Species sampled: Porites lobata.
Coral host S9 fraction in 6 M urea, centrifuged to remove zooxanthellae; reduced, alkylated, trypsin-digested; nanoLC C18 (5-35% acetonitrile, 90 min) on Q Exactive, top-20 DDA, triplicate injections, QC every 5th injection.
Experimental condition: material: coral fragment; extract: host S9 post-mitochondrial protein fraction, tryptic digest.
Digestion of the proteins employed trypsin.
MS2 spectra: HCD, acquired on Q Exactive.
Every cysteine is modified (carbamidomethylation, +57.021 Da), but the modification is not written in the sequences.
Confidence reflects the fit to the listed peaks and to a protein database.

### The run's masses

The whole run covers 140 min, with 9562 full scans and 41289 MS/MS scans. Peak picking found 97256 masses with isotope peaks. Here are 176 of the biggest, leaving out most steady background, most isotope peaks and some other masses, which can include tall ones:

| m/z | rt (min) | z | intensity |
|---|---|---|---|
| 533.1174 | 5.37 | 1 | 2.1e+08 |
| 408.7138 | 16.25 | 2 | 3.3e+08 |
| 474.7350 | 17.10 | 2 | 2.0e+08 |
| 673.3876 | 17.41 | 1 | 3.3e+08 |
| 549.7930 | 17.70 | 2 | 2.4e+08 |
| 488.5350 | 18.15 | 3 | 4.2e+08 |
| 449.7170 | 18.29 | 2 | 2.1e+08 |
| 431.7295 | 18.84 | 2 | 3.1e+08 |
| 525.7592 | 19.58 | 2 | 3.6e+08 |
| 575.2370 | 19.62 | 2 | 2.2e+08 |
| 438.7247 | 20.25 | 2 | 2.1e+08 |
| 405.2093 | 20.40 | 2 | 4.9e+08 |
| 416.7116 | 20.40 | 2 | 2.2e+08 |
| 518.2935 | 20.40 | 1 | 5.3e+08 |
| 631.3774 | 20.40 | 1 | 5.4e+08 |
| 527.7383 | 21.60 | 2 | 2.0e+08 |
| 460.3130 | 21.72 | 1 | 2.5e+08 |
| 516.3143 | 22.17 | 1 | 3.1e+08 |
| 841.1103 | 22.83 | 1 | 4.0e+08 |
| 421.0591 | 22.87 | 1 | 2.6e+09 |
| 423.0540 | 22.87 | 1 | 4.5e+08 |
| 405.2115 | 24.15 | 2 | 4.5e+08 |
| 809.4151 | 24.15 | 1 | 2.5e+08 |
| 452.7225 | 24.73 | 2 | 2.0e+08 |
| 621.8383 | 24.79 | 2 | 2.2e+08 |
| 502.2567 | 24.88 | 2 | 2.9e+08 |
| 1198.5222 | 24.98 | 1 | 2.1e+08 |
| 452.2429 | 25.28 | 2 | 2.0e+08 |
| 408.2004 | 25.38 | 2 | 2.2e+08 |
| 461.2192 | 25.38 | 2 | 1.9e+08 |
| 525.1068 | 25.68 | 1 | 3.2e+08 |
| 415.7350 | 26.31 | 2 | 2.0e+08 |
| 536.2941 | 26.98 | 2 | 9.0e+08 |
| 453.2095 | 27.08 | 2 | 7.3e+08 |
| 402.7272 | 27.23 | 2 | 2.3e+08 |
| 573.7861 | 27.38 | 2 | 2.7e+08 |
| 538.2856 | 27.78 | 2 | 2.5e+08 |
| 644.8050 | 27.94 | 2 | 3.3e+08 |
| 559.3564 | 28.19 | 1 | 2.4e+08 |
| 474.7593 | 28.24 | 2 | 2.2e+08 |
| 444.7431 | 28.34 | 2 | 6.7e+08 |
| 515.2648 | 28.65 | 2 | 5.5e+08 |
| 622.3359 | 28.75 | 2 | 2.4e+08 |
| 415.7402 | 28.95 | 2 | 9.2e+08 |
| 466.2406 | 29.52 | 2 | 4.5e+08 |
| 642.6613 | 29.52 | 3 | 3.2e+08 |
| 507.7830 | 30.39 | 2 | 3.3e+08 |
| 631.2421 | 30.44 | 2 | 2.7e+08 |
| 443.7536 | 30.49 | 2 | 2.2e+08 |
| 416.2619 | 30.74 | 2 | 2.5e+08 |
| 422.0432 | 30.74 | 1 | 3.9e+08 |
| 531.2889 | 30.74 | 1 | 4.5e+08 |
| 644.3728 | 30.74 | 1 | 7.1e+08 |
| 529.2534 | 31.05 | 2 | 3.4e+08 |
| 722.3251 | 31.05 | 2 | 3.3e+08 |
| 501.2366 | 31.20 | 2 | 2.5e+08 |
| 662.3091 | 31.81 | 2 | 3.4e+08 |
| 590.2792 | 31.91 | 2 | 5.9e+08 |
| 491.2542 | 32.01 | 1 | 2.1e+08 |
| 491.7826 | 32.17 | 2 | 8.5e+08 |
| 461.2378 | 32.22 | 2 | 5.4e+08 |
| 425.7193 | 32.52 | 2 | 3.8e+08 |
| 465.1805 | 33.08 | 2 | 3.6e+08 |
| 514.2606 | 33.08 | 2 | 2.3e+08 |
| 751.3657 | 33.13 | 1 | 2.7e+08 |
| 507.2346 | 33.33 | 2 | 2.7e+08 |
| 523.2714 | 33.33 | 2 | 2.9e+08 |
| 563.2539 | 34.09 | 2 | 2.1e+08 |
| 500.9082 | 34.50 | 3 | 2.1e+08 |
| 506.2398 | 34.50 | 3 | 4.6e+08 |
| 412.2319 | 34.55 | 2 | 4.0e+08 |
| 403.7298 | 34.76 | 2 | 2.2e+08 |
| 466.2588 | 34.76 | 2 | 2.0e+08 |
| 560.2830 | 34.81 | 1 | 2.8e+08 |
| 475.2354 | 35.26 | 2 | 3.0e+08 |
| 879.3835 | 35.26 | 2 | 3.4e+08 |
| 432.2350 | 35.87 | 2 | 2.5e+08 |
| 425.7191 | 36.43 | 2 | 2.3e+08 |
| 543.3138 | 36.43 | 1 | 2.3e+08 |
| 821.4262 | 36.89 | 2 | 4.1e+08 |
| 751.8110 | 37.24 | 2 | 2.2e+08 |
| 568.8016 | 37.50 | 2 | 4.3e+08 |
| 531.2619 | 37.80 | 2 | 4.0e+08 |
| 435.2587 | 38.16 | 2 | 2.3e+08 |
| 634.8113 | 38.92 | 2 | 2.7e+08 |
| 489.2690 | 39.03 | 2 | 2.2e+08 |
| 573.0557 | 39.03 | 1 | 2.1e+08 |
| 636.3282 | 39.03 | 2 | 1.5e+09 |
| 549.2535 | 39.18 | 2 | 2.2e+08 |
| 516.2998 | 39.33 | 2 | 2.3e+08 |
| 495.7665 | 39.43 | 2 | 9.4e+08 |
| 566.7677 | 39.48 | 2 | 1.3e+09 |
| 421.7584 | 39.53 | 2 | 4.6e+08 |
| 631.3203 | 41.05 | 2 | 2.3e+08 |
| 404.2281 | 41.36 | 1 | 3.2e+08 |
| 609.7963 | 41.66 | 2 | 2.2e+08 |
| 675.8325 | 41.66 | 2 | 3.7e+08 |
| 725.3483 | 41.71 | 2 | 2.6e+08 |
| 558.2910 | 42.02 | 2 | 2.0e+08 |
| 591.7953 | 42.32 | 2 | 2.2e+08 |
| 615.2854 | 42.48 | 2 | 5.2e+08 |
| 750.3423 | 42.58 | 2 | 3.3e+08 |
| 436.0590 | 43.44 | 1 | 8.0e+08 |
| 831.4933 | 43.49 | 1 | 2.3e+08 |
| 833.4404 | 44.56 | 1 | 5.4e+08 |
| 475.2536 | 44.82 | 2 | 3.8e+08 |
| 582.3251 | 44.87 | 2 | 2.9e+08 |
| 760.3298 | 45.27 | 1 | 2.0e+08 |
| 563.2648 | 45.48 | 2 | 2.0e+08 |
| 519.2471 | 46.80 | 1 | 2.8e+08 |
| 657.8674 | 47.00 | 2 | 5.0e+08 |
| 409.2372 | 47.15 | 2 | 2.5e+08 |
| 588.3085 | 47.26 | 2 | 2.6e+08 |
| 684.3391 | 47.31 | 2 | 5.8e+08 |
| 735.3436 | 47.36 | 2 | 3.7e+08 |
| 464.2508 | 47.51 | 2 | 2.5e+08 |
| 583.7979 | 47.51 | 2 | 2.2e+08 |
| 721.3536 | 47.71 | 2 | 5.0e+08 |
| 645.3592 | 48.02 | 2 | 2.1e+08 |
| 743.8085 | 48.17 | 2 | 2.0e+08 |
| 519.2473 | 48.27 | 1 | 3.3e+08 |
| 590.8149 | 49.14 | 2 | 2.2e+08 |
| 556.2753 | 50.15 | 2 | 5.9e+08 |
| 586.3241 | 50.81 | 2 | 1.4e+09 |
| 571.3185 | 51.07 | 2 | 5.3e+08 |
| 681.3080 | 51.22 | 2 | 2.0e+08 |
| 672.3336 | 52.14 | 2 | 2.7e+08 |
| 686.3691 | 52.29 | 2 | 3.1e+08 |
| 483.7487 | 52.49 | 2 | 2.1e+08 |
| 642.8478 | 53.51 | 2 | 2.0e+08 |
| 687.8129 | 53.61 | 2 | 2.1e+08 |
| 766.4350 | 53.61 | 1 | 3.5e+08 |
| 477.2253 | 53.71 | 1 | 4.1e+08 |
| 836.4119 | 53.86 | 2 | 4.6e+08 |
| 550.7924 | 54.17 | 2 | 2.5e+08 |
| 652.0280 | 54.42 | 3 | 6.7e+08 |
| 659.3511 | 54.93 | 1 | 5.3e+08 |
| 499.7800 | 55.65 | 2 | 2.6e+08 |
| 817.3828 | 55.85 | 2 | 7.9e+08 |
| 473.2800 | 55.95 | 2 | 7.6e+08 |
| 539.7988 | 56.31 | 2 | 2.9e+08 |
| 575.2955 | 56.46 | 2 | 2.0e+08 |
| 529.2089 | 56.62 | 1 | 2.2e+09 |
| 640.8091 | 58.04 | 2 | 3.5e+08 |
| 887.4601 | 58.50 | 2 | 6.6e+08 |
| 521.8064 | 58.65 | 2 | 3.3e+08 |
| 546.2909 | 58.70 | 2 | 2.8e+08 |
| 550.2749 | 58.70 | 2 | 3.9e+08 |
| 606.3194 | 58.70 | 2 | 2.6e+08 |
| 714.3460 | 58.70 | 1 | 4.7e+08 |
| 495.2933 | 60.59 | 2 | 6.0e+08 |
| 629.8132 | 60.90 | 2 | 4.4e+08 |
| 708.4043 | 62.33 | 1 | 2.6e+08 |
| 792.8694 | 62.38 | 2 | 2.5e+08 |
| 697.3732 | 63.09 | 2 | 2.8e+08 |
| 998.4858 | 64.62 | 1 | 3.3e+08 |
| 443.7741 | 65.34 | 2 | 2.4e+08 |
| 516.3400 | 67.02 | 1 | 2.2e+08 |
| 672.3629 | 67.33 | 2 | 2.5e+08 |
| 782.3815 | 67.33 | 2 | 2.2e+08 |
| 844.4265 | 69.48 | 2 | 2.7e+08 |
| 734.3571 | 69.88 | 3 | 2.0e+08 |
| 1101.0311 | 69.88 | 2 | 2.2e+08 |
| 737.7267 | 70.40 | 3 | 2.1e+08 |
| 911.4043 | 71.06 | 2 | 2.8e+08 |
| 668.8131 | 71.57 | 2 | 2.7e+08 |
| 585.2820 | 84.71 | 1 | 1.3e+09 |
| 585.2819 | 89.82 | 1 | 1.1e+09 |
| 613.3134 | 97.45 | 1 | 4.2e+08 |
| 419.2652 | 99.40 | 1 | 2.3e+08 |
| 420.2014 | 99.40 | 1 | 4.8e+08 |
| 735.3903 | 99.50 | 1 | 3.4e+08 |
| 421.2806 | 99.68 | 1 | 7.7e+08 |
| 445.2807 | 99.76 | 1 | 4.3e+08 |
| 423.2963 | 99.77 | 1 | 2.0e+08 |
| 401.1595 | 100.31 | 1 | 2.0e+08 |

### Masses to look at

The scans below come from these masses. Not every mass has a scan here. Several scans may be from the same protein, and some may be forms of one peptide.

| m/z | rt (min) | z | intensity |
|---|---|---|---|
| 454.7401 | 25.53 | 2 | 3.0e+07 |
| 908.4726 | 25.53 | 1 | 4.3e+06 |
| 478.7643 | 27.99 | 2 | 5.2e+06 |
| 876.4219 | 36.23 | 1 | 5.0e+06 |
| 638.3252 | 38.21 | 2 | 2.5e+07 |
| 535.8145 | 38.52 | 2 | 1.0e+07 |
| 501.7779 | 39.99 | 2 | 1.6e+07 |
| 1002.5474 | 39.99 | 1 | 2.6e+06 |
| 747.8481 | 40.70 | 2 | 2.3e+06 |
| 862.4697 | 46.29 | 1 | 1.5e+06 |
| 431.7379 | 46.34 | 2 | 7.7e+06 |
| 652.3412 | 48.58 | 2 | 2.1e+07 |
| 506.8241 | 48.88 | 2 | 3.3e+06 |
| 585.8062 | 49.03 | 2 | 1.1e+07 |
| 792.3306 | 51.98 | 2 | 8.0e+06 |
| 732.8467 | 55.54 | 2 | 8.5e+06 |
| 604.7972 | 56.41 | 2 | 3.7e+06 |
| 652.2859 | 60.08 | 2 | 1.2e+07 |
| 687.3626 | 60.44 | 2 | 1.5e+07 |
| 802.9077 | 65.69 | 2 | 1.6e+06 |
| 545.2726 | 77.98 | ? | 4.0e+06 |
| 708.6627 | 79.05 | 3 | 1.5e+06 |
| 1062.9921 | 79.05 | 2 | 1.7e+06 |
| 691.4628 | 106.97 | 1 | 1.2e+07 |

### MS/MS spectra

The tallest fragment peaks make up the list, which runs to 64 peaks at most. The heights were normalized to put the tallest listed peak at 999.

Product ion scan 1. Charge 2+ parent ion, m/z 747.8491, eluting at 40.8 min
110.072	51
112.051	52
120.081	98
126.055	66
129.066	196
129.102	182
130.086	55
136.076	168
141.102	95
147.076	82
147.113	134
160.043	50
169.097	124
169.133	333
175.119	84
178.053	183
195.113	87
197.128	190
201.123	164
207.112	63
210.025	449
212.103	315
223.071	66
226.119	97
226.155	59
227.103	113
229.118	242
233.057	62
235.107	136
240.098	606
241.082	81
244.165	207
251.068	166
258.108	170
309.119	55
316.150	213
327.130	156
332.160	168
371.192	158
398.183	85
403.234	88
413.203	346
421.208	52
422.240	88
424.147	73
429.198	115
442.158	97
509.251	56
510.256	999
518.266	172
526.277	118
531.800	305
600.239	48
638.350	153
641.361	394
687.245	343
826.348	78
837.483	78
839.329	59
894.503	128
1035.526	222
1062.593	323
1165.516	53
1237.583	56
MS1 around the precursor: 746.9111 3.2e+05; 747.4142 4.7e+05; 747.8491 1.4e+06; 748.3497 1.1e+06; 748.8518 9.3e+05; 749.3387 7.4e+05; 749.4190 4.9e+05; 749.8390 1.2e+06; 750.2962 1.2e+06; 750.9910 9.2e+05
Peaks accounted for:
- 316.15: y3
- 413.20: y4
- 510.26: y5
- 638.35: y6
- 1035.53: y9
- 518.27: y9(2+)
- 1237.58: y11
- 258.11: b2
- 240.10: b2-H2O
- 241.08: b2-NH3
- 327.13: b3-H2O
- 442.16: b4-H2O
- 839.33: b7-H2O
- 398.18: int(PNW)
- 421.21: int(PPPE)
- 526.28: int(PNWK)
Best hit: EQSDPNWKPPPEA (99%)
From: Protein disulfide-isomerase (PLOB_00028310, A0ABN8NWA0)

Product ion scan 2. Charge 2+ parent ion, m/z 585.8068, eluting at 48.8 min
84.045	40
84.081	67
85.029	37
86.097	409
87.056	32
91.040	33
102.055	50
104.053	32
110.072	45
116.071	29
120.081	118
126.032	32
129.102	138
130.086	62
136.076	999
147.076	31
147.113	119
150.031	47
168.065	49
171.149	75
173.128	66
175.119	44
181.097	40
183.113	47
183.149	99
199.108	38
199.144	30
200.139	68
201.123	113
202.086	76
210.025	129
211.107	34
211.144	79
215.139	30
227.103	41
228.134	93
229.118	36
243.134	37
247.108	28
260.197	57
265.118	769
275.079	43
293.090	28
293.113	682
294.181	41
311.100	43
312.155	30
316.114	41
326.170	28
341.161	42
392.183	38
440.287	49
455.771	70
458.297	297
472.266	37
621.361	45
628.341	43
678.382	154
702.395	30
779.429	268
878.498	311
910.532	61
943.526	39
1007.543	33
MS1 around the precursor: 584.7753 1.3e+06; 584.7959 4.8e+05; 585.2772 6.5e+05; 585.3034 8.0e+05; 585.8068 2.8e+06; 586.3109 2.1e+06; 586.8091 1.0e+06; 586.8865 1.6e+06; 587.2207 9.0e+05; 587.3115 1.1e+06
Peaks accounted for:
- 147.11: y1
- 260.20: y2
- 458.30: y4
- 621.36: y5
- 678.38: y6
- 779.43: y7
- 878.50: y8
- 1007.54: y9
- 293.11: b2
- 392.18: b3
- 129.10: y1-H2O
- 130.09: y1-NH3
- 440.29: y4-H2O
- 265.12: a2
- 173.13: int(VT-CO)
- 181.10: int(PT-H2O)
- 183.11: int(VT-H2O)
- 199.11: int(PT)
- 201.12: int(VT)
- 211.11: int(EV-H2O)
- 215.14: int(TL)
- 229.12: int(EV)
- 84.05: immonium E-H2O
- 84.08: immonium K-NH3
- 86.10: immonium L/I
- 102.06: immonium E
- 136.08: immonium Y
Best hit: YEVTGYPTLK (99%)
From: Protein disulfide-isomerase (PLOB_00028310, A0ABN8NWA0)

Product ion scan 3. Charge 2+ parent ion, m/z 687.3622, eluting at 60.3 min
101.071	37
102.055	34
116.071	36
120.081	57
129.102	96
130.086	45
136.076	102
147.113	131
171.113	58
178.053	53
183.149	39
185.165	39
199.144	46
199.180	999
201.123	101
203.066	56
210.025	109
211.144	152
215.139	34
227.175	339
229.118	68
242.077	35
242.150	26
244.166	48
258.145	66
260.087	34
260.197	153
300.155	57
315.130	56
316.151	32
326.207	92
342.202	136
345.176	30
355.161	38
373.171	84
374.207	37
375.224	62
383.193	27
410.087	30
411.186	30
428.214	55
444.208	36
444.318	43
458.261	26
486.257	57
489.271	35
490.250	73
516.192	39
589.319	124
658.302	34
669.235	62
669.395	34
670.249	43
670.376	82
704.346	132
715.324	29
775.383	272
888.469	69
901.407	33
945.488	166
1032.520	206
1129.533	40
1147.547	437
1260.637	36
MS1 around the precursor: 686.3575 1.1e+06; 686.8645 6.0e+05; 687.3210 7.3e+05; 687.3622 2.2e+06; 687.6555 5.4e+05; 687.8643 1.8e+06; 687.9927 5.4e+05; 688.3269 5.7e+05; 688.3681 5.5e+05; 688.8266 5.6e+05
Peaks accounted for:
- 147.11: y1
- 260.20: y2
- 375.22: y3
- 490.25: y4
- 589.32: y5
- 704.35: y6
- 775.38: y7
- 888.47: y8
- 945.49: y9
- 1032.52: y10
- 1147.55: y11
- 1260.64: y12
- 227.18: b2
- 342.20: b3
- 486.26: b5
- 670.38: b7
- 129.10: y1-H2O
- 130.09: y1-NH3
- 1129.53: y11-H2O
- 199.18: a2
- 458.26: a5
- 171.11: int(GL)
- 201.12: int(LD-CO)
- 203.07: int(DS)
- 229.12: int(LD)
- 242.08: int(DSG-H2O)
- 242.15: int(GLA)
- 258.15: int(SGL)
- 260.09: int(DSG)
- 300.16: int(LAD)
- 316.15: int(LDS)
- 373.17: int(LDSG)
Best hit: LLDSGLADVDDIK (99%)
From: Pyruvate dehydrogenase E1 component subunit alpha (PLOB_00000594, A0ABN8MQY1)

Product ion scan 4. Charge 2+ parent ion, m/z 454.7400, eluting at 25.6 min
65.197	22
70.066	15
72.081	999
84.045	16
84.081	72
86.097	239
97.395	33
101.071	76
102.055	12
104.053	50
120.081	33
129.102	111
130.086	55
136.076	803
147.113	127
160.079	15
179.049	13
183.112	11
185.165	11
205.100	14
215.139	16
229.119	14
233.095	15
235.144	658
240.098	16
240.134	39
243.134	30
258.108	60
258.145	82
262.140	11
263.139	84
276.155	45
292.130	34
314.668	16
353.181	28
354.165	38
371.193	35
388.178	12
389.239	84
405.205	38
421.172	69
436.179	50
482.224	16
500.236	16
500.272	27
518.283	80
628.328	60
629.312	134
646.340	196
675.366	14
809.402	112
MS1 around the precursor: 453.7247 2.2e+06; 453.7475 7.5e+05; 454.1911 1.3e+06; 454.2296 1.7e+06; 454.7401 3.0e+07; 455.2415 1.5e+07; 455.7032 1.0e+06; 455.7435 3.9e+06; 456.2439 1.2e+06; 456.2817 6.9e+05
Peaks accounted for:
- 147.11: y1
- 276.16: y2
- 389.24: y3
- 518.28: y4
- 646.34: y6
- 809.40: y7
- 405.21: y7(2+)
- 263.14: b2
- 129.10: y1-H2O
- 130.09: y1-NH3
- 258.15: y2-H2O
- 500.27: y4-H2O
- 628.33: y6-H2O
- 629.31: y6-NH3
- 314.67: y6-H2O(2+)
- 235.14: a2
- 215.14: int(EL-CO)
- 240.10: int(GAE-H2O)
- 243.13: int(EL)
- 258.11: int(GAE)
- 292.13: int(YGA)
- 371.19: int(GAEL)
- 421.17: int(YGAE)
- 72.08: immonium V
- 84.05: immonium E-H2O
- 84.08: immonium K-NH3
- 86.10: immonium L/I
- 102.06: immonium E
- 136.08: immonium Y
Best hit: VYGAELEK (99%)
From: C2 domain-containing protein (PLOB_00025466, A0ABN8NP15)

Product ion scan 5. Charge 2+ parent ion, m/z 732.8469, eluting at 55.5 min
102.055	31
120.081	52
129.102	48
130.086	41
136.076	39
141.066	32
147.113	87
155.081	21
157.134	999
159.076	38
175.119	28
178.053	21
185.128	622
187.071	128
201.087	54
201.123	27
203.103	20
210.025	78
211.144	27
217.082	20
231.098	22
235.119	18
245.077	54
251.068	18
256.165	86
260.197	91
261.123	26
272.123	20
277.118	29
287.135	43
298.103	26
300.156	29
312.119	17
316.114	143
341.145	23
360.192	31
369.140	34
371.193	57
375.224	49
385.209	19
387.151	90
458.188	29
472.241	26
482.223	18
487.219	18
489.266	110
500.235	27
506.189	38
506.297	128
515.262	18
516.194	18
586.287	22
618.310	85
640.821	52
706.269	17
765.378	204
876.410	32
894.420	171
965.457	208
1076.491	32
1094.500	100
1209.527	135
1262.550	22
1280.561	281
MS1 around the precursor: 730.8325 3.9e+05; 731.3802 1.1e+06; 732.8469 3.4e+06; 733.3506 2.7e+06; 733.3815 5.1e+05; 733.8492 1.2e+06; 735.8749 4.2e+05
Peaks accounted for:
- 147.11: y1
- 260.20: y2
- 375.22: y3
- 489.27: y4
- 618.31: y5
- 765.38: y6
- 894.42: y7
- 965.46: y8
- 1094.50: y9
- 1209.53: y10
- 1280.56: y11
- 185.13: b2
- 256.17: b3
- 371.19: b4
- 500.24: b5
- 129.10: y1-H2O
- 130.09: y1-NH3
- 472.24: y4-NH3
- 876.41: y7-H2O
- 1076.49: y9-H2O
- 1262.55: y11-H2O
- 482.22: b5-H2O
- 157.13: a2
- 159.08: int(AD-CO)
- 187.07: int(AD)
- 201.09: int(EA)
- 217.08: int(DE-CO)
- 245.08: int(DE)
- 277.12: int(EF)
- 298.10: int(ADE-H2O)
- 300.16: int(IAD)
- 316.11: int(ADE)
- 387.15: int(ADEA)
- 506.19: int(FEND)
- 102.06: immonium E
- 120.08: immonium F
Best hit: AIADEAEFENDLK (99%)
From: Protein disulfide-isomerase (PLOB_00028310, A0ABN8NWA0)

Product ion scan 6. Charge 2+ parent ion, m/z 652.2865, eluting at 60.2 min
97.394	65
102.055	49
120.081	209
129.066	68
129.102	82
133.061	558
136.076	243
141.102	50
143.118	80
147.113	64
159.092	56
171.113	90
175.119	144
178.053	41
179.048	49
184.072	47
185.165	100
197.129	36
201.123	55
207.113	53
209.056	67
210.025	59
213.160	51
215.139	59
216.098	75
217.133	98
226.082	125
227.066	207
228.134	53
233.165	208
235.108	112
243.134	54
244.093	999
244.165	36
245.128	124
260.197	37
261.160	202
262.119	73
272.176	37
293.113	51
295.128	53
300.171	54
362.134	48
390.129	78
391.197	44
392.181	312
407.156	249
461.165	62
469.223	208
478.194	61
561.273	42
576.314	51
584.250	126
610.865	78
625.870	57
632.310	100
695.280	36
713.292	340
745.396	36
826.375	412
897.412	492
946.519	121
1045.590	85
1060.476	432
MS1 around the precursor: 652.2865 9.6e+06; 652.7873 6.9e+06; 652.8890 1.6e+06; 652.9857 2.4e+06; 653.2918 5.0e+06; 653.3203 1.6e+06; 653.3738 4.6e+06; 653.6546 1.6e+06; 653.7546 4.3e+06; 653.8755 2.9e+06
Peaks accounted for:
- 175.12: y1
- 469.22: y3
- 584.25: y4
- 713.29: y5
- 826.38: y6
- 897.41: y7
- 1060.48: y8
- 244.09: b2
- 407.16: b3
- 478.19: b4
- 695.28: y5-H2O
- 226.08: b2-H2O
- 227.07: b2-NH3
- 390.13: b3-NH3
- 461.17: b4-NH3
- 216.10: a2
- 207.11: int(YA-CO)
- 215.14: int(IE-CO)
- 235.11: int(YA)
- 243.13: int(IE)
- 102.06: immonium E
- 136.08: immonium Y
Best hit: DQYAIEDYMR (99%)
From: Protein disulfide-isomerase (PLOB_00028310, A0ABN8NWA0)

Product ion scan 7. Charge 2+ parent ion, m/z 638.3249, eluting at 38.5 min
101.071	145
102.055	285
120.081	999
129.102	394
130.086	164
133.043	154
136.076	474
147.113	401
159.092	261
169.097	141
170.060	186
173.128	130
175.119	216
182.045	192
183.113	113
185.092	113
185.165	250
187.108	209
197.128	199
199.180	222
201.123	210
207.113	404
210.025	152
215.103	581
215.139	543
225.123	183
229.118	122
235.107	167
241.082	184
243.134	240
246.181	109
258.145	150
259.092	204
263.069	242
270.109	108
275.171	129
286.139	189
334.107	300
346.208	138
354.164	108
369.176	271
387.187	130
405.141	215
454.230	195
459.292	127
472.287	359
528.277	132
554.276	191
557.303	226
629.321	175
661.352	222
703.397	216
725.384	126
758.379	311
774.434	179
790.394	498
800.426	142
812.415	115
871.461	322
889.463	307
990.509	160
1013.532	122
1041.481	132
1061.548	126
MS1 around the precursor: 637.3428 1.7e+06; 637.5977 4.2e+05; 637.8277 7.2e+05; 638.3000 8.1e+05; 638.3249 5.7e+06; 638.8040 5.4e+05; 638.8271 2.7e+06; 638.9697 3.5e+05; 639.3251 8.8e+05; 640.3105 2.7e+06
Peaks accounted for:
- 147.11: y1
- 275.17: y2
- 346.21: y3
- 459.29: y4
- 661.35: y6
- 790.39: y7
- 889.46: y8
- 990.51: y9
- 1061.55: y10
- 215.10: b2
- 286.14: b3
- 387.19: b4
- 129.10: y1-H2O
- 130.09: y1-NH3
- 369.18: b4-H2O
- 187.11: a2
- 258.15: a3
- 629.32: precursor-H2O(2+)
- 101.07: immonium Q
- 102.06: immonium E
Best hit: VDATVESDLAQK (99%)
From: Protein disulfide-isomerase (PLOB_00028310, A0ABN8NWA0)

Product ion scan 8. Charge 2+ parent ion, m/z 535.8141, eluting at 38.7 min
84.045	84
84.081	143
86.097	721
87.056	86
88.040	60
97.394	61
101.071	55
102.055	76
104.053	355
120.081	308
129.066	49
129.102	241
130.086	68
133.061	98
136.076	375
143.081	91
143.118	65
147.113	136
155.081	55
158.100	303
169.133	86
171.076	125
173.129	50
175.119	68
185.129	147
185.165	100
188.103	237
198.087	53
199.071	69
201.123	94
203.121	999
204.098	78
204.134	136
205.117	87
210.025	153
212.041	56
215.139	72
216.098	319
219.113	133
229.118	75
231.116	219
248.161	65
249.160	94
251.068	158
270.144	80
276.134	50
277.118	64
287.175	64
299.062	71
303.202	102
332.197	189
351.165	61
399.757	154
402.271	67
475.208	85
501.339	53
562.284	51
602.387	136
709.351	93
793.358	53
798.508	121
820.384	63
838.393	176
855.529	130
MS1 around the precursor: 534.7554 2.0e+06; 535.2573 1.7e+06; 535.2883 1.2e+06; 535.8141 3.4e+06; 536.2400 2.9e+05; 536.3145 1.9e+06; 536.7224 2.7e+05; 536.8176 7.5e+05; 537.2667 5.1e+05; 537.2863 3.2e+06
Peaks accounted for:
- 147.11: y1
- 204.13: y2
- 303.20: y3
- 402.27: y4
- 501.34: y5
- 602.39: y6
- 798.51: y8
- 399.76: y8(2+)
- 855.53: y9
- 216.10: b2
- 129.10: y1-H2O
- 130.09: y1-NH3
- 198.09: b2-H2O
- 199.07: b2-NH3
- 87.06: a1
- 188.10: a2
- 84.08: immonium K-NH3
Best hit: NTGPVTVVVGK (99%)
From: Protein disulfide-isomerase (PLOB_00028310, A0ABN8NWA0)

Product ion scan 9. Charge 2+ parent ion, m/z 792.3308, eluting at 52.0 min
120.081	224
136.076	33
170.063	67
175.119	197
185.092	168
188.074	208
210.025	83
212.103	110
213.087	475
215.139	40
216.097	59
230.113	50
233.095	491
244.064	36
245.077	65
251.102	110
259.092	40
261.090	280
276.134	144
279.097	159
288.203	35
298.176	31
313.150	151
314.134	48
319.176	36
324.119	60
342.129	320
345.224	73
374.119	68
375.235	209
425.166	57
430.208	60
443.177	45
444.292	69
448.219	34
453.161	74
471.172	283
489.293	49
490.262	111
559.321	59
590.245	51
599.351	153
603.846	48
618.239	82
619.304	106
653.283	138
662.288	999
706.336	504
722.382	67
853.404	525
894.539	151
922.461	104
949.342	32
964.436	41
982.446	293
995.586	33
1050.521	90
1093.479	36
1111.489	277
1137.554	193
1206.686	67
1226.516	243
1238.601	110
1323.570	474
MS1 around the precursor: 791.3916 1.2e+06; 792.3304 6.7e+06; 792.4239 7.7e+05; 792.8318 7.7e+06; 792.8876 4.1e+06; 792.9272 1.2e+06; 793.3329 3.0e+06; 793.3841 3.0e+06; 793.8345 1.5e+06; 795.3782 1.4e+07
Peaks accounted for:
- 175.12: y1
- 288.20: y2
- 375.24: y3
- 490.26: y4
- 619.30: y5
- 706.34: y6
- 853.40: y7
- 982.45: y8
- 1111.49: y9
- 1226.52: y10
- 1323.57: y11
- 662.29: y11(2+)
- 261.09: b2
- 964.44: y8-H2O
- 1093.48: y9-H2O
- 653.28: y11-H2O(2+)
- 233.10: a2
- 185.09: int(PD-CO)
- 213.09: int(PD)
- 245.08: int(DE)
- 259.09: int(EE)
- 324.12: int(EPD-H2O)
- 342.13: int(EPD)
- 374.12: int(DEE)
- 471.17: int(EPDE)
- 618.24: int(PDEEF)
- 120.08: immonium F
Best hit: MEPDEEFSEDSLR (99%)
From: Protein disulfide-isomerase (PLOB_00028310, A0ABN8NWA0)
Looks chimeric with: AGFATSQEAYDVAVR [z=2] - b3 276.13, y3 345.22, y4 444.29, b5 448.22, y5 559.32, y6 722.38, y8 922.46, y9 1050.52, y10 1137.55, y11 1238.60

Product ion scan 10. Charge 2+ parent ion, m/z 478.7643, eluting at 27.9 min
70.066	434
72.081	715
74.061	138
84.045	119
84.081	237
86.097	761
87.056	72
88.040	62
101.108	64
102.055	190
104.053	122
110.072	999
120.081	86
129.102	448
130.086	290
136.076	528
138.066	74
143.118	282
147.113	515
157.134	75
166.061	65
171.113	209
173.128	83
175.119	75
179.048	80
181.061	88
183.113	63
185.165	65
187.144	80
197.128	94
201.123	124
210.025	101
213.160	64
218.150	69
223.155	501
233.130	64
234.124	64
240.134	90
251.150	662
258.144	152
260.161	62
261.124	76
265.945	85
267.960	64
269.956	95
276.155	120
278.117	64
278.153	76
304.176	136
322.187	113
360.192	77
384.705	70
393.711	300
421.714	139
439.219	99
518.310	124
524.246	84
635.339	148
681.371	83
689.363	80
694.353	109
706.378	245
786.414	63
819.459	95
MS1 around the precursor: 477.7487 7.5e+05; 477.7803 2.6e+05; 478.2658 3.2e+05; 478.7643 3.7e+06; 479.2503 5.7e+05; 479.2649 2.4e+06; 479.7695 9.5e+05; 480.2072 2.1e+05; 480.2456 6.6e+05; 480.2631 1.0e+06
Peaks accounted for:
- 147.11: y1
- 276.16: y2
- 439.22: y3
- 635.34: y5
- 706.38: y6
- 819.46: y7
- 251.15: b2
- 322.19: b3
- 518.31: b5
- 681.37: b6
- 129.10: y1-H2O
- 130.09: y1-NH3
- 258.14: y2-H2O
- 304.18: b3-H2O
- 223.16: a2
- 197.13: int(PV)
- 360.19: int(PVY)
- 70.07: immonium P
- 72.08: immonium V
- 84.05: immonium E-H2O
- 84.08: immonium K-NH3
- 86.10: immonium L/I
- 101.11: immonium K
- 102.06: immonium E
- 110.07: immonium H
- 136.08: immonium Y
Best hit: HLAPVYEK (99%)
From: Protein disulfide-isomerase (PLOB_00028310, A0ABN8NWA0)

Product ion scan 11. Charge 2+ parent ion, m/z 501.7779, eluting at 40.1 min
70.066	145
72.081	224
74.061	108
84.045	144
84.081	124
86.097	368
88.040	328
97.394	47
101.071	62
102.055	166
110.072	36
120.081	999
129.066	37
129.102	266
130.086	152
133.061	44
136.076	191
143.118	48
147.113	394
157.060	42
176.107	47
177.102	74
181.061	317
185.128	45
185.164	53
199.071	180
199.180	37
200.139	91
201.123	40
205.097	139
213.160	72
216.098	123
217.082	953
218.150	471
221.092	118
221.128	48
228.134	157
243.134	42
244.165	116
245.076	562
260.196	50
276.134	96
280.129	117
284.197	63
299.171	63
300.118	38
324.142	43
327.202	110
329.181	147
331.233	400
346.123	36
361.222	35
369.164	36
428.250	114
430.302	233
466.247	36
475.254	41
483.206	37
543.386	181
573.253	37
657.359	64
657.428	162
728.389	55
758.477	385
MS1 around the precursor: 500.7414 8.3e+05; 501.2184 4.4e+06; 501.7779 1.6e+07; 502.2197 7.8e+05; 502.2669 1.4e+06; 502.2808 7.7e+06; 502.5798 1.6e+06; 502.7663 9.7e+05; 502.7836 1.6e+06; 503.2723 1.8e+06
Peaks accounted for:
- 147.11: y1
- 218.15: y2
- 331.23: y3
- 430.30: y4
- 543.39: y5
- 657.43: y6
- 758.48: y7
- 245.08: b2
- 346.12: b3
- 573.25: b5
- 129.10: y1-H2O
- 130.09: y1-NH3
- 200.14: y2-H2O
- 201.12: y2-NH3
- 88.04: a1
- 217.08: a2
- 185.13: int(IA)
- 185.16: int(LV-CO)
- 213.16: int(LV)
- 216.10: int(TN)
- 228.13: int(NL)
- 284.20: int(VIA)
- 327.20: int(NLV)
- 329.18: int(TNL)
- 428.25: int(TNLV)
- 72.08: immonium V
- 74.06: immonium T
- 84.05: immonium E-H2O
- 84.08: immonium K-NH3
- 86.10: immonium L/I
- 102.06: immonium E
Best hit: DETNLVIAK (99%)
From: Protein disulfide-isomerase (PLOB_00028310, A0ABN8NWA0)

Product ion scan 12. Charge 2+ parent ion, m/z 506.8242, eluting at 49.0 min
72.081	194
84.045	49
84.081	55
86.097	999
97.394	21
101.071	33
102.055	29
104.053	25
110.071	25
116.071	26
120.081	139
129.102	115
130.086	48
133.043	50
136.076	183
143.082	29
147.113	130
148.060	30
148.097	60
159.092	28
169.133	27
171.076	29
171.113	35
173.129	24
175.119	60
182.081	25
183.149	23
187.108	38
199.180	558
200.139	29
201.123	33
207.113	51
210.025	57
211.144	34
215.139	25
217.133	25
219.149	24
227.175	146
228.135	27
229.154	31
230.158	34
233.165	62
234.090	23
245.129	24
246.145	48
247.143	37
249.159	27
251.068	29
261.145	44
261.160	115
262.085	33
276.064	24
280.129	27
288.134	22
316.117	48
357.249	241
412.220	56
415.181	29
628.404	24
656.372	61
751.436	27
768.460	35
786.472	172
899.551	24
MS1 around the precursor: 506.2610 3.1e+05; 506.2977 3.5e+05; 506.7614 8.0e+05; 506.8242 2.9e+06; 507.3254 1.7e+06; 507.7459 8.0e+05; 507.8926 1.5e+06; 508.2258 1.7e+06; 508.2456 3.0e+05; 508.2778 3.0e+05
Peaks accounted for:
- 147.11: y1
- 357.25: y3
- 628.40: y6
- 786.47: y8
- 899.55: y9
- 227.18: b2
- 129.10: y1-H2O
- 130.09: y1-NH3
- 768.46: y8-H2O
- 199.18: a2
- 171.11: int(LG)
- 173.13: int(TV-CO)
- 183.15: int(PL-CO)
- 201.12: int(TV)
- 211.14: int(PL)
- 72.08: immonium V
- 84.08: immonium K-NH3
- 86.10: immonium L/I
Best hit: LLGTATVPLK (99%)
From: C2 domain-containing protein (PLOB_00025466, A0ABN8NP15)

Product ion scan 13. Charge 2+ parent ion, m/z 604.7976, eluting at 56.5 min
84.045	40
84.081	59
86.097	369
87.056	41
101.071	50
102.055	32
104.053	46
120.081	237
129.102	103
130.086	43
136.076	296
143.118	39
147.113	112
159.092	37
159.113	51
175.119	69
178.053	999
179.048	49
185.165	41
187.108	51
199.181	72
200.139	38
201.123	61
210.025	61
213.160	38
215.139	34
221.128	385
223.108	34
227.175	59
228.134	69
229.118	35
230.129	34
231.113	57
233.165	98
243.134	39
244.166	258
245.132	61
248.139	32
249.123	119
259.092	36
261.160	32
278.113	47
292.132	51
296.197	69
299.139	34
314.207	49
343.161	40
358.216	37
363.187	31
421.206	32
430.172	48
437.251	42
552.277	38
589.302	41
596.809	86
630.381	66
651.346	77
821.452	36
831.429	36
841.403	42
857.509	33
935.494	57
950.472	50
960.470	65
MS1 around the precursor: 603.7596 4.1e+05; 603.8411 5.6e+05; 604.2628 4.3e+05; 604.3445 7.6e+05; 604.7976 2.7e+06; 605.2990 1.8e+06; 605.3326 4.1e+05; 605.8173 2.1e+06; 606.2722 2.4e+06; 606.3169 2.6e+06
Peaks accounted for:
- 147.11: y1
- 244.17: y2
- 589.30: y5
- 831.43: y7
- 960.47: y8
- 249.12: b2
- 129.10: y1-H2O
- 130.09: y1-NH3
- 231.11: b2-H2O
- 221.13: a2
- 84.05: immonium E-H2O
- 84.08: immonium K-NH3
- 86.10: immonium L/I
- 102.06: immonium E
- 104.05: immonium M
- 120.08: immonium F
Best hit: TFEEIVMDPK (99%)
From: Protein disulfide-isomerase (PLOB_00028310, A0ABN8NWA0)

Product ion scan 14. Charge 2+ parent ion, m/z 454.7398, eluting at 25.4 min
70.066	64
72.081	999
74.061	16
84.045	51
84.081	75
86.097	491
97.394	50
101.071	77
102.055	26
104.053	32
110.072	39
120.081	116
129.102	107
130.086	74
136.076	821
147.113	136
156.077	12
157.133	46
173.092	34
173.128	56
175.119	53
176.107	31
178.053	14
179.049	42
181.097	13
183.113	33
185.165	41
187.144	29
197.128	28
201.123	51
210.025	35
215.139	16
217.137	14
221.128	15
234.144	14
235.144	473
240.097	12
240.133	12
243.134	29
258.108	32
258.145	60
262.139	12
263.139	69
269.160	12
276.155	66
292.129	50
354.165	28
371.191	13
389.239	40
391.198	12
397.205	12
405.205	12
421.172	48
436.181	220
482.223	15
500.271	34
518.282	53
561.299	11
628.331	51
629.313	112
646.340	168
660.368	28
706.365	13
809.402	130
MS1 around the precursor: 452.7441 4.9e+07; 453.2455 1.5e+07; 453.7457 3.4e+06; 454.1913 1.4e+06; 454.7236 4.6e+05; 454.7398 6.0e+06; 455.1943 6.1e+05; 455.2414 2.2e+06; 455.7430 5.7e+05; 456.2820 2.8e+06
The same precursor as scan 4 and at about the same time. The peaks in common include that scan's b2, y1, y2, y3, y4, y6, y7 and y7(2+).
Peaks accounted for:
- 147.11: y1
- 276.16: y2
- 389.24: y3
- 518.28: y4
- 646.34: y6
- 809.40: y7
- 405.21: y7(2+)
- 263.14: b2
- 391.20: b4
- 129.10: y1-H2O
- 130.09: y1-NH3
- 258.15: y2-H2O
- 500.27: y4-H2O
- 628.33: y6-H2O
- 629.31: y6-NH3
- 235.14: a2
- 215.14: int(EL-CO)
- 240.10: int(GAE-H2O)
- 243.13: int(EL)
- 258.11: int(GAE)
- 292.13: int(YGA)
- 371.19: int(GAEL)
- 421.17: int(YGAE)
- 72.08: immonium V
- 84.05: immonium E-H2O
- 84.08: immonium K-NH3
- 86.10: immonium L/I
- 102.06: immonium E
- 136.08: immonium Y
Best hit: VYGAELEK (99%)
From: C2 domain-containing protein (PLOB_00025466, A0ABN8NP15)

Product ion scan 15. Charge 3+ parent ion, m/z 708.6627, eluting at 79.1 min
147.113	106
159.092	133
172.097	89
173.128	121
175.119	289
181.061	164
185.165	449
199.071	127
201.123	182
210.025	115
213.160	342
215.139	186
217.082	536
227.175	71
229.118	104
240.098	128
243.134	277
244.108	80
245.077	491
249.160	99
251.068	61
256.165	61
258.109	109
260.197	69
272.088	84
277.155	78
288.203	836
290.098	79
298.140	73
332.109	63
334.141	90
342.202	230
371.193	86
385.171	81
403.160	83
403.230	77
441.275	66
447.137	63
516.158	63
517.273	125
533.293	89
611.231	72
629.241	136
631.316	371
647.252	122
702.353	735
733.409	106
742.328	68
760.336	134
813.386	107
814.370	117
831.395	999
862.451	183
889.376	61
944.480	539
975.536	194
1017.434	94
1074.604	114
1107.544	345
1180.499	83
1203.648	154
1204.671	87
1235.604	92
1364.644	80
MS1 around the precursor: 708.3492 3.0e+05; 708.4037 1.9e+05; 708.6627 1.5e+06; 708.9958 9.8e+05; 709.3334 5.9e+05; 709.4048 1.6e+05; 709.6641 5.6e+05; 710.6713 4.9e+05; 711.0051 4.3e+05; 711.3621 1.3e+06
Peaks accounted for:
- 175.12: y1
- 288.20: y2
- 403.23: y3
- 517.27: y4
- 631.32: y5
- 702.35: y6
- 831.40: y7
- 944.48: y8
- 1107.54: y9
- 1235.60: y10
- 1364.64: y11
- 245.08: b2
- 332.11: b3
- 447.14: b4
- 647.25: b6
- 760.34: b7
- 889.38: b8
- 1017.43: b9
- 1180.50: b10
- 813.39: y7-H2O
- 814.37: y7-NH3
- 516.16: b5-H2O
- 629.24: b6-H2O
- 742.33: b7-H2O
- 217.08: a2
- 173.13: int(SL-CO)
- 201.12: int(SL)
- 215.14: int(LE-CO)
- 227.18: int(LL)
- 229.12: int(DI)
- 240.10: int(EQ-H2O)
- 243.13: int(LE)
- 249.16: int(YL-CO)
- 258.11: int(EQ)
- 272.09: int(SDS-H2O)
- 277.16: int(YL)
- 290.10: int(SDS)
- 371.19: int(LEQ)
Best hit: DESDSLLEQYLEANNDIR (99%)
From: Protein disulfide-isomerase (PLOB_00028310, A0ABN8NWA0)

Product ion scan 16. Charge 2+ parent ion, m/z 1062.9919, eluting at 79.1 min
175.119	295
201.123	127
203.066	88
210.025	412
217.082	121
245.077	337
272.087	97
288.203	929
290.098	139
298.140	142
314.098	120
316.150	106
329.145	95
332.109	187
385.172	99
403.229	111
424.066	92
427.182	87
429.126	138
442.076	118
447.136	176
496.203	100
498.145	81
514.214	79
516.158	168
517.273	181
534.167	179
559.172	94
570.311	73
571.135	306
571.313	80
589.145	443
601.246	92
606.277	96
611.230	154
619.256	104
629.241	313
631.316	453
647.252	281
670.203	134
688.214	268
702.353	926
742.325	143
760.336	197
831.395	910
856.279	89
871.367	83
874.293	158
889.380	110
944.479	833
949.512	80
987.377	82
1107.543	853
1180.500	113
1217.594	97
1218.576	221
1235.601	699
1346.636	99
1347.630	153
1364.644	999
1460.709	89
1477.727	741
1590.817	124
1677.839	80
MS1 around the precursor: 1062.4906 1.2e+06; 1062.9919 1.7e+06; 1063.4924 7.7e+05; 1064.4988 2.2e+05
Peaks accounted for:
- 175.12: y1
- 288.20: y2
- 403.23: y3
- 517.27: y4
- 631.32: y5
- 702.35: y6
- 831.40: y7
- 944.48: y8
- 1107.54: y9
- 1235.60: y10
- 1364.64: y11
- 1477.73: y12
- 1590.82: y13
- 1677.84: y14
- 245.08: b2
- 332.11: b3
- 447.14: b4
- 534.17: b5
- 647.25: b6
- 760.34: b7
- 889.38: b8
- 1180.50: b10
- 1217.59: y10-H2O
- 1218.58: y10-NH3
- 1346.64: y11-H2O
- 1460.71: y12-NH3
- 314.10: b3-H2O
- 429.13: b4-H2O
- 516.16: b5-H2O
- 629.24: b6-H2O
- 742.33: b7-H2O
- 871.37: b8-H2O
- 217.08: a2
- 619.26: a6
- 201.12: int(SL)
- 203.07: int(SD)
- 272.09: int(SDS-H2O)
- 290.10: int(SDS)
- 298.14: int(DSL-H2O)
- 316.15: int(DSL)
- 1347.63: y11-H2O 13C
Best hit: DESDSLLEQYLEANNDIR at M+1 (99%)
From: Protein disulfide-isomerase (PLOB_00028310, A0ABN8NWA0)

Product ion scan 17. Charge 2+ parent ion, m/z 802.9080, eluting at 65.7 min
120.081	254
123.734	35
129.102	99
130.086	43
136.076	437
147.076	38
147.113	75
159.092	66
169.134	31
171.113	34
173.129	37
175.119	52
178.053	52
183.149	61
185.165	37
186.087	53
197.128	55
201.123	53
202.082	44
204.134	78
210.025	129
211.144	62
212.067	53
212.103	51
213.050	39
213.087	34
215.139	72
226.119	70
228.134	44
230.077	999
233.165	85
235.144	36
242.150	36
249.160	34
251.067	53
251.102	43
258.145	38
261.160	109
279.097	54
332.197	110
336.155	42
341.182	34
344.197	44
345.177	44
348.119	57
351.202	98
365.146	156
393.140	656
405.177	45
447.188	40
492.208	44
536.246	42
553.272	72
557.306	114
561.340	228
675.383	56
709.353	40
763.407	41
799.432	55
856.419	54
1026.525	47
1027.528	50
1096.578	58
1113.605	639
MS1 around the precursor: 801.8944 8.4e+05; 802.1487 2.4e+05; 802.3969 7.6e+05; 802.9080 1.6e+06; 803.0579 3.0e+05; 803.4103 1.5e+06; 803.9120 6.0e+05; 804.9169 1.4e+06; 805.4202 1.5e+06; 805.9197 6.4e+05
Peaks accounted for:
- 147.11: y1
- 204.13: y2
- 351.20: y3
- 561.34: y5
- 675.38: y6
- 1113.61: y10
- 557.31: y10(2+)
- 230.08: b2
- 393.14: b3
- 492.21: b4
- 129.10: y1-H2O
- 130.09: y1-NH3
- 1096.58: y10-NH3
- 212.07: b2-H2O
- 213.05: b2-NH3
- 202.08: a2
- 365.15: a3
- 169.13: int(VP-CO)
- 183.15: int(PI-CO)
- 197.13: int(VP)
- 211.14: int(PI)
- 212.10: int(PN)
- 228.13: int(NL)
- 233.17: int(IF-CO)
- 261.16: int(IF)
- 553.27: int(PNNLN)
- 120.08: immonium F
- 136.08: immonium Y
Best hit: DNYVPNNLNPIFGK (99%)
From: C2 domain-containing protein (PLOB_00025466, A0ABN8NP15)

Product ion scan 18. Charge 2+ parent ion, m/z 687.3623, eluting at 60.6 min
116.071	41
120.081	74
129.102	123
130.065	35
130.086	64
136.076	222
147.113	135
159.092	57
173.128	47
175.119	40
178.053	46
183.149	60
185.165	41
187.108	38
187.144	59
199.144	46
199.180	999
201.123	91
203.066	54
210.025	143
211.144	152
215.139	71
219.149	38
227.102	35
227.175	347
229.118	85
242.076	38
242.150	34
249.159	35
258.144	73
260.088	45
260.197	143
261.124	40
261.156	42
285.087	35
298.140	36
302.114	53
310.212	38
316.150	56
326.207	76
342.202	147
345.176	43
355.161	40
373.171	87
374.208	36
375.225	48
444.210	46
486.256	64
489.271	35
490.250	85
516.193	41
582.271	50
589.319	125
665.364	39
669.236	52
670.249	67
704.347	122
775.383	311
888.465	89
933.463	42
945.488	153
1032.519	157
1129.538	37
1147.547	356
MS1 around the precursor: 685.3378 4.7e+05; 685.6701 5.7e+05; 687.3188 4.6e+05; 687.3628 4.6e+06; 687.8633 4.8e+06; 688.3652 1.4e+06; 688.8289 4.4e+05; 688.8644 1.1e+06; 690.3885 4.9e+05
The same precursor as scan 3 and at about the same time. Recurring here: that scan's y4, y5, y6, y7, y8, y9, y10 and y11.
Peaks accounted for:
- 147.11: y1
- 260.20: y2
- 375.23: y3
- 490.25: y4
- 589.32: y5
- 704.35: y6
- 775.38: y7
- 888.47: y8
- 945.49: y9
- 1032.52: y10
- 1147.55: y11
- 227.18: b2
- 342.20: b3
- 486.26: b5
- 129.10: y1-H2O
- 130.09: y1-NH3
- 1129.54: y11-H2O
- 199.18: a2
- 201.12: int(LD-CO)
- 203.07: int(DS)
- 229.12: int(LD)
- 242.08: int(DSG-H2O)
- 242.15: int(GLA)
- 258.14: int(SGL)
- 260.09: int(DSG)
- 298.14: int(LDS-H2O)
- 316.15: int(LDS)
- 373.17: int(LDSG)
Best hit: LLDSGLADVDDIK (99%)
From: Pyruvate dehydrogenase E1 component subunit alpha (PLOB_00000594, A0ABN8MQY1)

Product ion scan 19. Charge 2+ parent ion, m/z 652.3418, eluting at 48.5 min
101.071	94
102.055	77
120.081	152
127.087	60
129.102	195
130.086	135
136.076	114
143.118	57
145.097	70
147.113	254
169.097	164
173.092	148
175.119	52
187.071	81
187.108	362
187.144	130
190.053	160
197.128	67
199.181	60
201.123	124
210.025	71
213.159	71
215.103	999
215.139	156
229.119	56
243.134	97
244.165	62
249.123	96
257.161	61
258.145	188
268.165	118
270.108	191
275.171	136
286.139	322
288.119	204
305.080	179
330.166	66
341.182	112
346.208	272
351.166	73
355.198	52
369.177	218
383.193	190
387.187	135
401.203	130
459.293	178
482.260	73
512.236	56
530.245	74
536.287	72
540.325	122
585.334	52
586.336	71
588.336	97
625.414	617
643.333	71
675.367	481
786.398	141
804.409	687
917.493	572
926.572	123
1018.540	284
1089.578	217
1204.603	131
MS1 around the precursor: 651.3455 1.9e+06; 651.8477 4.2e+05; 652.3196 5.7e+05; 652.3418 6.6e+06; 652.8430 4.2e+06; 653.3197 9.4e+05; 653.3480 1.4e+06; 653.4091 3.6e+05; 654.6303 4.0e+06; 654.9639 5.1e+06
Peaks accounted for:
- 147.11: y1
- 275.17: y2
- 346.21: y3
- 459.29: y4
- 588.34: y5
- 675.37: y6
- 804.41: y7
- 917.49: y8
- 1018.54: y9
- 1089.58: y10
- 1204.60: y11
- 215.10: b2
- 286.14: b3
- 387.19: b4
- 129.10: y1-H2O
- 130.09: y1-NH3
- 257.16: y2-H2O
- 786.40: y7-H2O
- 536.29: y10-H2O(2+)
- 369.18: b4-H2O
- 482.26: b5-H2O
- 187.11: a2
- 258.15: a3
- 643.33: precursor-H2O(2+)
- 145.10: int(AT-CO)
- 173.09: int(AT)
- 187.07: int(DA)
- 187.14: int(TL-CO)
- 197.13: int(TL-H2O)
- 215.14: int(TL)
- 243.13: int(LE)
- 270.11: int(DAT-H2O)
- 288.12: int(DAT)
- 330.17: int(LES)
- 401.20: int(DATL)
- 101.07: immonium Q
- 102.06: immonium E
Best hit: VDATLESELAQK (99%)
From: Protein disulfide-isomerase (PLOB_00028310, A0ABN8NWA0)

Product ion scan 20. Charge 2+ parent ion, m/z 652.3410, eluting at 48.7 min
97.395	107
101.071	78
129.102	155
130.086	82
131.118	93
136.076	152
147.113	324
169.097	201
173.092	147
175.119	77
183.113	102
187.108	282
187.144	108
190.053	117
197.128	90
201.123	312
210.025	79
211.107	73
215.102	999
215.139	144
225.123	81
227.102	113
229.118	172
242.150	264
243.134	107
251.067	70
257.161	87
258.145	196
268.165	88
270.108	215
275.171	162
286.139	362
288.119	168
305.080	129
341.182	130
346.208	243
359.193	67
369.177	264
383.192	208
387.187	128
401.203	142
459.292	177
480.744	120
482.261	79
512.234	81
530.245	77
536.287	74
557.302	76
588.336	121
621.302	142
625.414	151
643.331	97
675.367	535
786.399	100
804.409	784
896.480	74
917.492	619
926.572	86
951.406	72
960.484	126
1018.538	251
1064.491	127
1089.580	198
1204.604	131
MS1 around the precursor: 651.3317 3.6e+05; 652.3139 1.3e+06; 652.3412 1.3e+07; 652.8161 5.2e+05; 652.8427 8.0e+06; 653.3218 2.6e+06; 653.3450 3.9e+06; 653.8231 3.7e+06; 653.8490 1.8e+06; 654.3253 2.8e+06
The same precursor as scan 19 and at about the same time. The peaks in common include scan 19's y4, y5, y6, y7, y8, y9, y10 and y11.
Peaks accounted for:
- 147.11: y1
- 275.17: y2
- 346.21: y3
- 459.29: y4
- 588.34: y5
- 675.37: y6
- 804.41: y7
- 917.49: y8
- 1018.54: y9
- 1089.58: y10
- 1204.60: y11
- 215.10: b2
- 286.14: b3
- 387.19: b4
- 129.10: y1-H2O
- 130.09: y1-NH3
- 257.16: y2-H2O
- 786.40: y7-H2O
- 536.29: y10-H2O(2+)
- 369.18: b4-H2O
- 482.26: b5-H2O
- 187.11: a2
- 258.15: a3
- 359.19: a4
- 643.33: precursor-H2O(2+)
- 173.09: int(AT)
- 187.14: int(TL-CO)
- 197.13: int(TL-H2O)
- 215.14: int(TL)
- 225.12: int(LE-H2O)
- 243.13: int(LE)
- 270.11: int(DAT-H2O)
- 288.12: int(DAT)
- 401.20: int(DATL)
- 101.07: immonium Q
Best hit: VDATLESELAQK (99%)
From: Protein disulfide-isomerase (PLOB_00028310, A0ABN8NWA0)

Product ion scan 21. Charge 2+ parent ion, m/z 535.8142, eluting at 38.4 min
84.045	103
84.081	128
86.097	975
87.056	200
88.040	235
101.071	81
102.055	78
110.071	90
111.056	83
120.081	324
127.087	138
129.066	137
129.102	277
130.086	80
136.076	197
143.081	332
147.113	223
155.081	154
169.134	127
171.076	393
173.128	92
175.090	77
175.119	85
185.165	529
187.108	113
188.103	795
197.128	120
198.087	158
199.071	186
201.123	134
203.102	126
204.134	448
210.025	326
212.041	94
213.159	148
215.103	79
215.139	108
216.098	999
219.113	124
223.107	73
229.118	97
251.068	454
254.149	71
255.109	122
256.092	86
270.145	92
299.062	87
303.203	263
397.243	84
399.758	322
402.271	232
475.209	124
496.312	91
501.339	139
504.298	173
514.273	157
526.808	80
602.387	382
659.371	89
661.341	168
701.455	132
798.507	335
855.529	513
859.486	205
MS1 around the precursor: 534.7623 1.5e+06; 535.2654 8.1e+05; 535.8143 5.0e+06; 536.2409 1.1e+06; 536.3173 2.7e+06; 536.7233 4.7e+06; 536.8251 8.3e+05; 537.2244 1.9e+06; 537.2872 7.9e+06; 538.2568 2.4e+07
Same precursor as scan 8 and at about the same time. Recurring here: scan 8's y2, y3, y4, y5, y6, y8, y8(2+) and y9.
Peaks accounted for:
- 147.11: y1
- 204.13: y2
- 303.20: y3
- 402.27: y4
- 501.34: y5
- 602.39: y6
- 701.46: y7
- 798.51: y8
- 399.76: y8(2+)
- 855.53: y9
- 216.10: b2
- 129.10: y1-H2O
- 130.09: y1-NH3
- 187.11: y2-NH3
- 198.09: b2-H2O
- 199.07: b2-NH3
- 255.11: b3-H2O
- 256.09: b3-NH3
- 87.06: a1
- 188.10: a2
- 526.81: precursor-H2O(2+)
- 127.09: int(GP-CO)
- 155.08: int(GP)
- 169.13: int(PV-CO)
- 173.13: int(VT-CO)
- 197.13: int(PV)
- 201.12: int(VT)
- 254.15: int(GPV)
- 397.24: int(PVTV)
- 496.31: int(PVTVV)
- 84.08: immonium K-NH3
Best hit: NTGPVTVVVGK (99%)
From: Protein disulfide-isomerase (PLOB_00028310, A0ABN8NWA0)

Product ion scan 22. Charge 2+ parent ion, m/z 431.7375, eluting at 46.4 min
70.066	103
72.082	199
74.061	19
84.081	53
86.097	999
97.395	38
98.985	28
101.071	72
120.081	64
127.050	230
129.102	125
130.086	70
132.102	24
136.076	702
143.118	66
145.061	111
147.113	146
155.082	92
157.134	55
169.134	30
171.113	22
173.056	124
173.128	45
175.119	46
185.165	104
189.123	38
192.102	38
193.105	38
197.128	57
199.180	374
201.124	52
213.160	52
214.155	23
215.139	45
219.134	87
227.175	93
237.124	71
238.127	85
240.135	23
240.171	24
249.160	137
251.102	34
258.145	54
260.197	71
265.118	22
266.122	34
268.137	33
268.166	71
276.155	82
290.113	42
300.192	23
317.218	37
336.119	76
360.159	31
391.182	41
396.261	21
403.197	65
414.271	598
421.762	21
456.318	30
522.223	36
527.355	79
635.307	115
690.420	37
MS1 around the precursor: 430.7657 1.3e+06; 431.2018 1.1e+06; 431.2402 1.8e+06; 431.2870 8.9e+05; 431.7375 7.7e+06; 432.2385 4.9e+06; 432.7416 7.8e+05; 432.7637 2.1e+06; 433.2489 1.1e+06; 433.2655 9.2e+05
Peaks accounted for:
- 147.11: y1
- 260.20: y2
- 317.22: y3
- 414.27: y4
- 527.36: y5
- 690.42: y6
- 173.06: b2
- 336.12: b3
- 129.10: y1-H2O
- 130.09: y1-NH3
- 300.19: y3-NH3
- 396.26: y4-H2O
- 145.06: a2
- 143.12: int(GI-CO)
- 155.08: int(PG)
- 171.11: int(GI)
- 268.17: int(IPG)
- 70.07: immonium P
- 84.08: immonium K-NH3
- 86.10: immonium L/I
- 136.08: immonium Y
Best hit: GDYIPGIK (99%)
From: Pyruvate dehydrogenase E1 component subunit alpha (PLOB_00000594, A0ABN8MQY1)

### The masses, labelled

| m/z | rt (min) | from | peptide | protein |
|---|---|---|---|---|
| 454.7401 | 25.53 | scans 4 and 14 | VYGAELEK | C2 domain-containing protein (A0ABN8NP15) |
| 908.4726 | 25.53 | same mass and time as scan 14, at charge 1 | VYGAELEK | C2 domain-containing protein (A0ABN8NP15) |
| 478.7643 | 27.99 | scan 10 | HLAPVYEK | Protein disulfide-isomerase (A0ABN8NWA0) |
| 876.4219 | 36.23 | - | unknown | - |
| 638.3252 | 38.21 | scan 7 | VDATVESDLAQK | Protein disulfide-isomerase (A0ABN8NWA0) |
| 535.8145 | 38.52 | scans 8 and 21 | NTGPVTVVVGK | Protein disulfide-isomerase (A0ABN8NWA0) |
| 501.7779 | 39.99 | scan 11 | DETNLVIAK | Protein disulfide-isomerase (A0ABN8NWA0) |
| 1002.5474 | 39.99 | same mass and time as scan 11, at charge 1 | DETNLVIAK | Protein disulfide-isomerase (A0ABN8NWA0) |
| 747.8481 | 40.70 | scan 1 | EQSDPNWKPPPEA | Protein disulfide-isomerase (A0ABN8NWA0) |
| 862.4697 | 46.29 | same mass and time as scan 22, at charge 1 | GDYIPGIK | Pyruvate dehydrogenase E1 component subunit alpha (A0ABN8MQY1) |
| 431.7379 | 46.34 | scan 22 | GDYIPGIK | Pyruvate dehydrogenase E1 component subunit alpha (A0ABN8MQY1) |
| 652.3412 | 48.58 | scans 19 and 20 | VDATLESELAQK | Protein disulfide-isomerase (A0ABN8NWA0) |
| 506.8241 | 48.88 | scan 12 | LLGTATVPLK | C2 domain-containing protein (A0ABN8NP15) |
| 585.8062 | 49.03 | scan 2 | YEVTGYPTLK | Protein disulfide-isomerase (A0ABN8NWA0) |
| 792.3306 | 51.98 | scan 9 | MEPDEEFSEDSLR | Protein disulfide-isomerase (A0ABN8NWA0) |
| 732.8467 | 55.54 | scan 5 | AIADEAEFENDLK | Protein disulfide-isomerase (A0ABN8NWA0) |
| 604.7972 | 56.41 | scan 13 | TFEEIVMDPK | Protein disulfide-isomerase (A0ABN8NWA0) |
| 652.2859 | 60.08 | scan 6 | DQYAIEDYMR | Protein disulfide-isomerase (A0ABN8NWA0) |
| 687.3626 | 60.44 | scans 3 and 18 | LLDSGLADVDDIK | Pyruvate dehydrogenase E1 component subunit alpha (A0ABN8MQY1) |
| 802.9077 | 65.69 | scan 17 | DNYVPNNLNPIFGK | C2 domain-containing protein (A0ABN8NP15) |
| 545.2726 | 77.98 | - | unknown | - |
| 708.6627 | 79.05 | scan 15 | DESDSLLEQYLEANNDIR | Protein disulfide-isomerase (A0ABN8NWA0) |
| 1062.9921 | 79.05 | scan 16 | DESDSLLEQYLEANNDIR at M+1 | Protein disulfide-isomerase (A0ABN8NWA0) |
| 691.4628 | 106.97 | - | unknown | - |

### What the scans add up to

- Scans 1, 2, 5, 6, 7, 8, 9, 10, 11, 13, 15, 16, 19, 20 and 21: 12 peptides of Protein disulfide-isomerase (PLOB_00028310, A0ABN8NWA0). These scans cover residues 129-140, 175-187, 220-227, 244-265, 280-289, 323-340, 459-471, 496-508, 532-552 and 583-591 of its 653 residues.
- Scans 3, 18 and 22: 2 peptides of Pyruvate dehydrogenase E1 component subunit alpha (PLOB_00000594, A0ABN8MQY1). These scans cover residues 179-186 and 257-269 of its 324 residues.
- Scans 4, 12, 14 and 17: 3 peptides of C2 domain-containing protein (PLOB_00025466, A0ABN8NP15). These scans cover residues 125-134, 1502-1509 and 1615-1628 of its 2086 residues.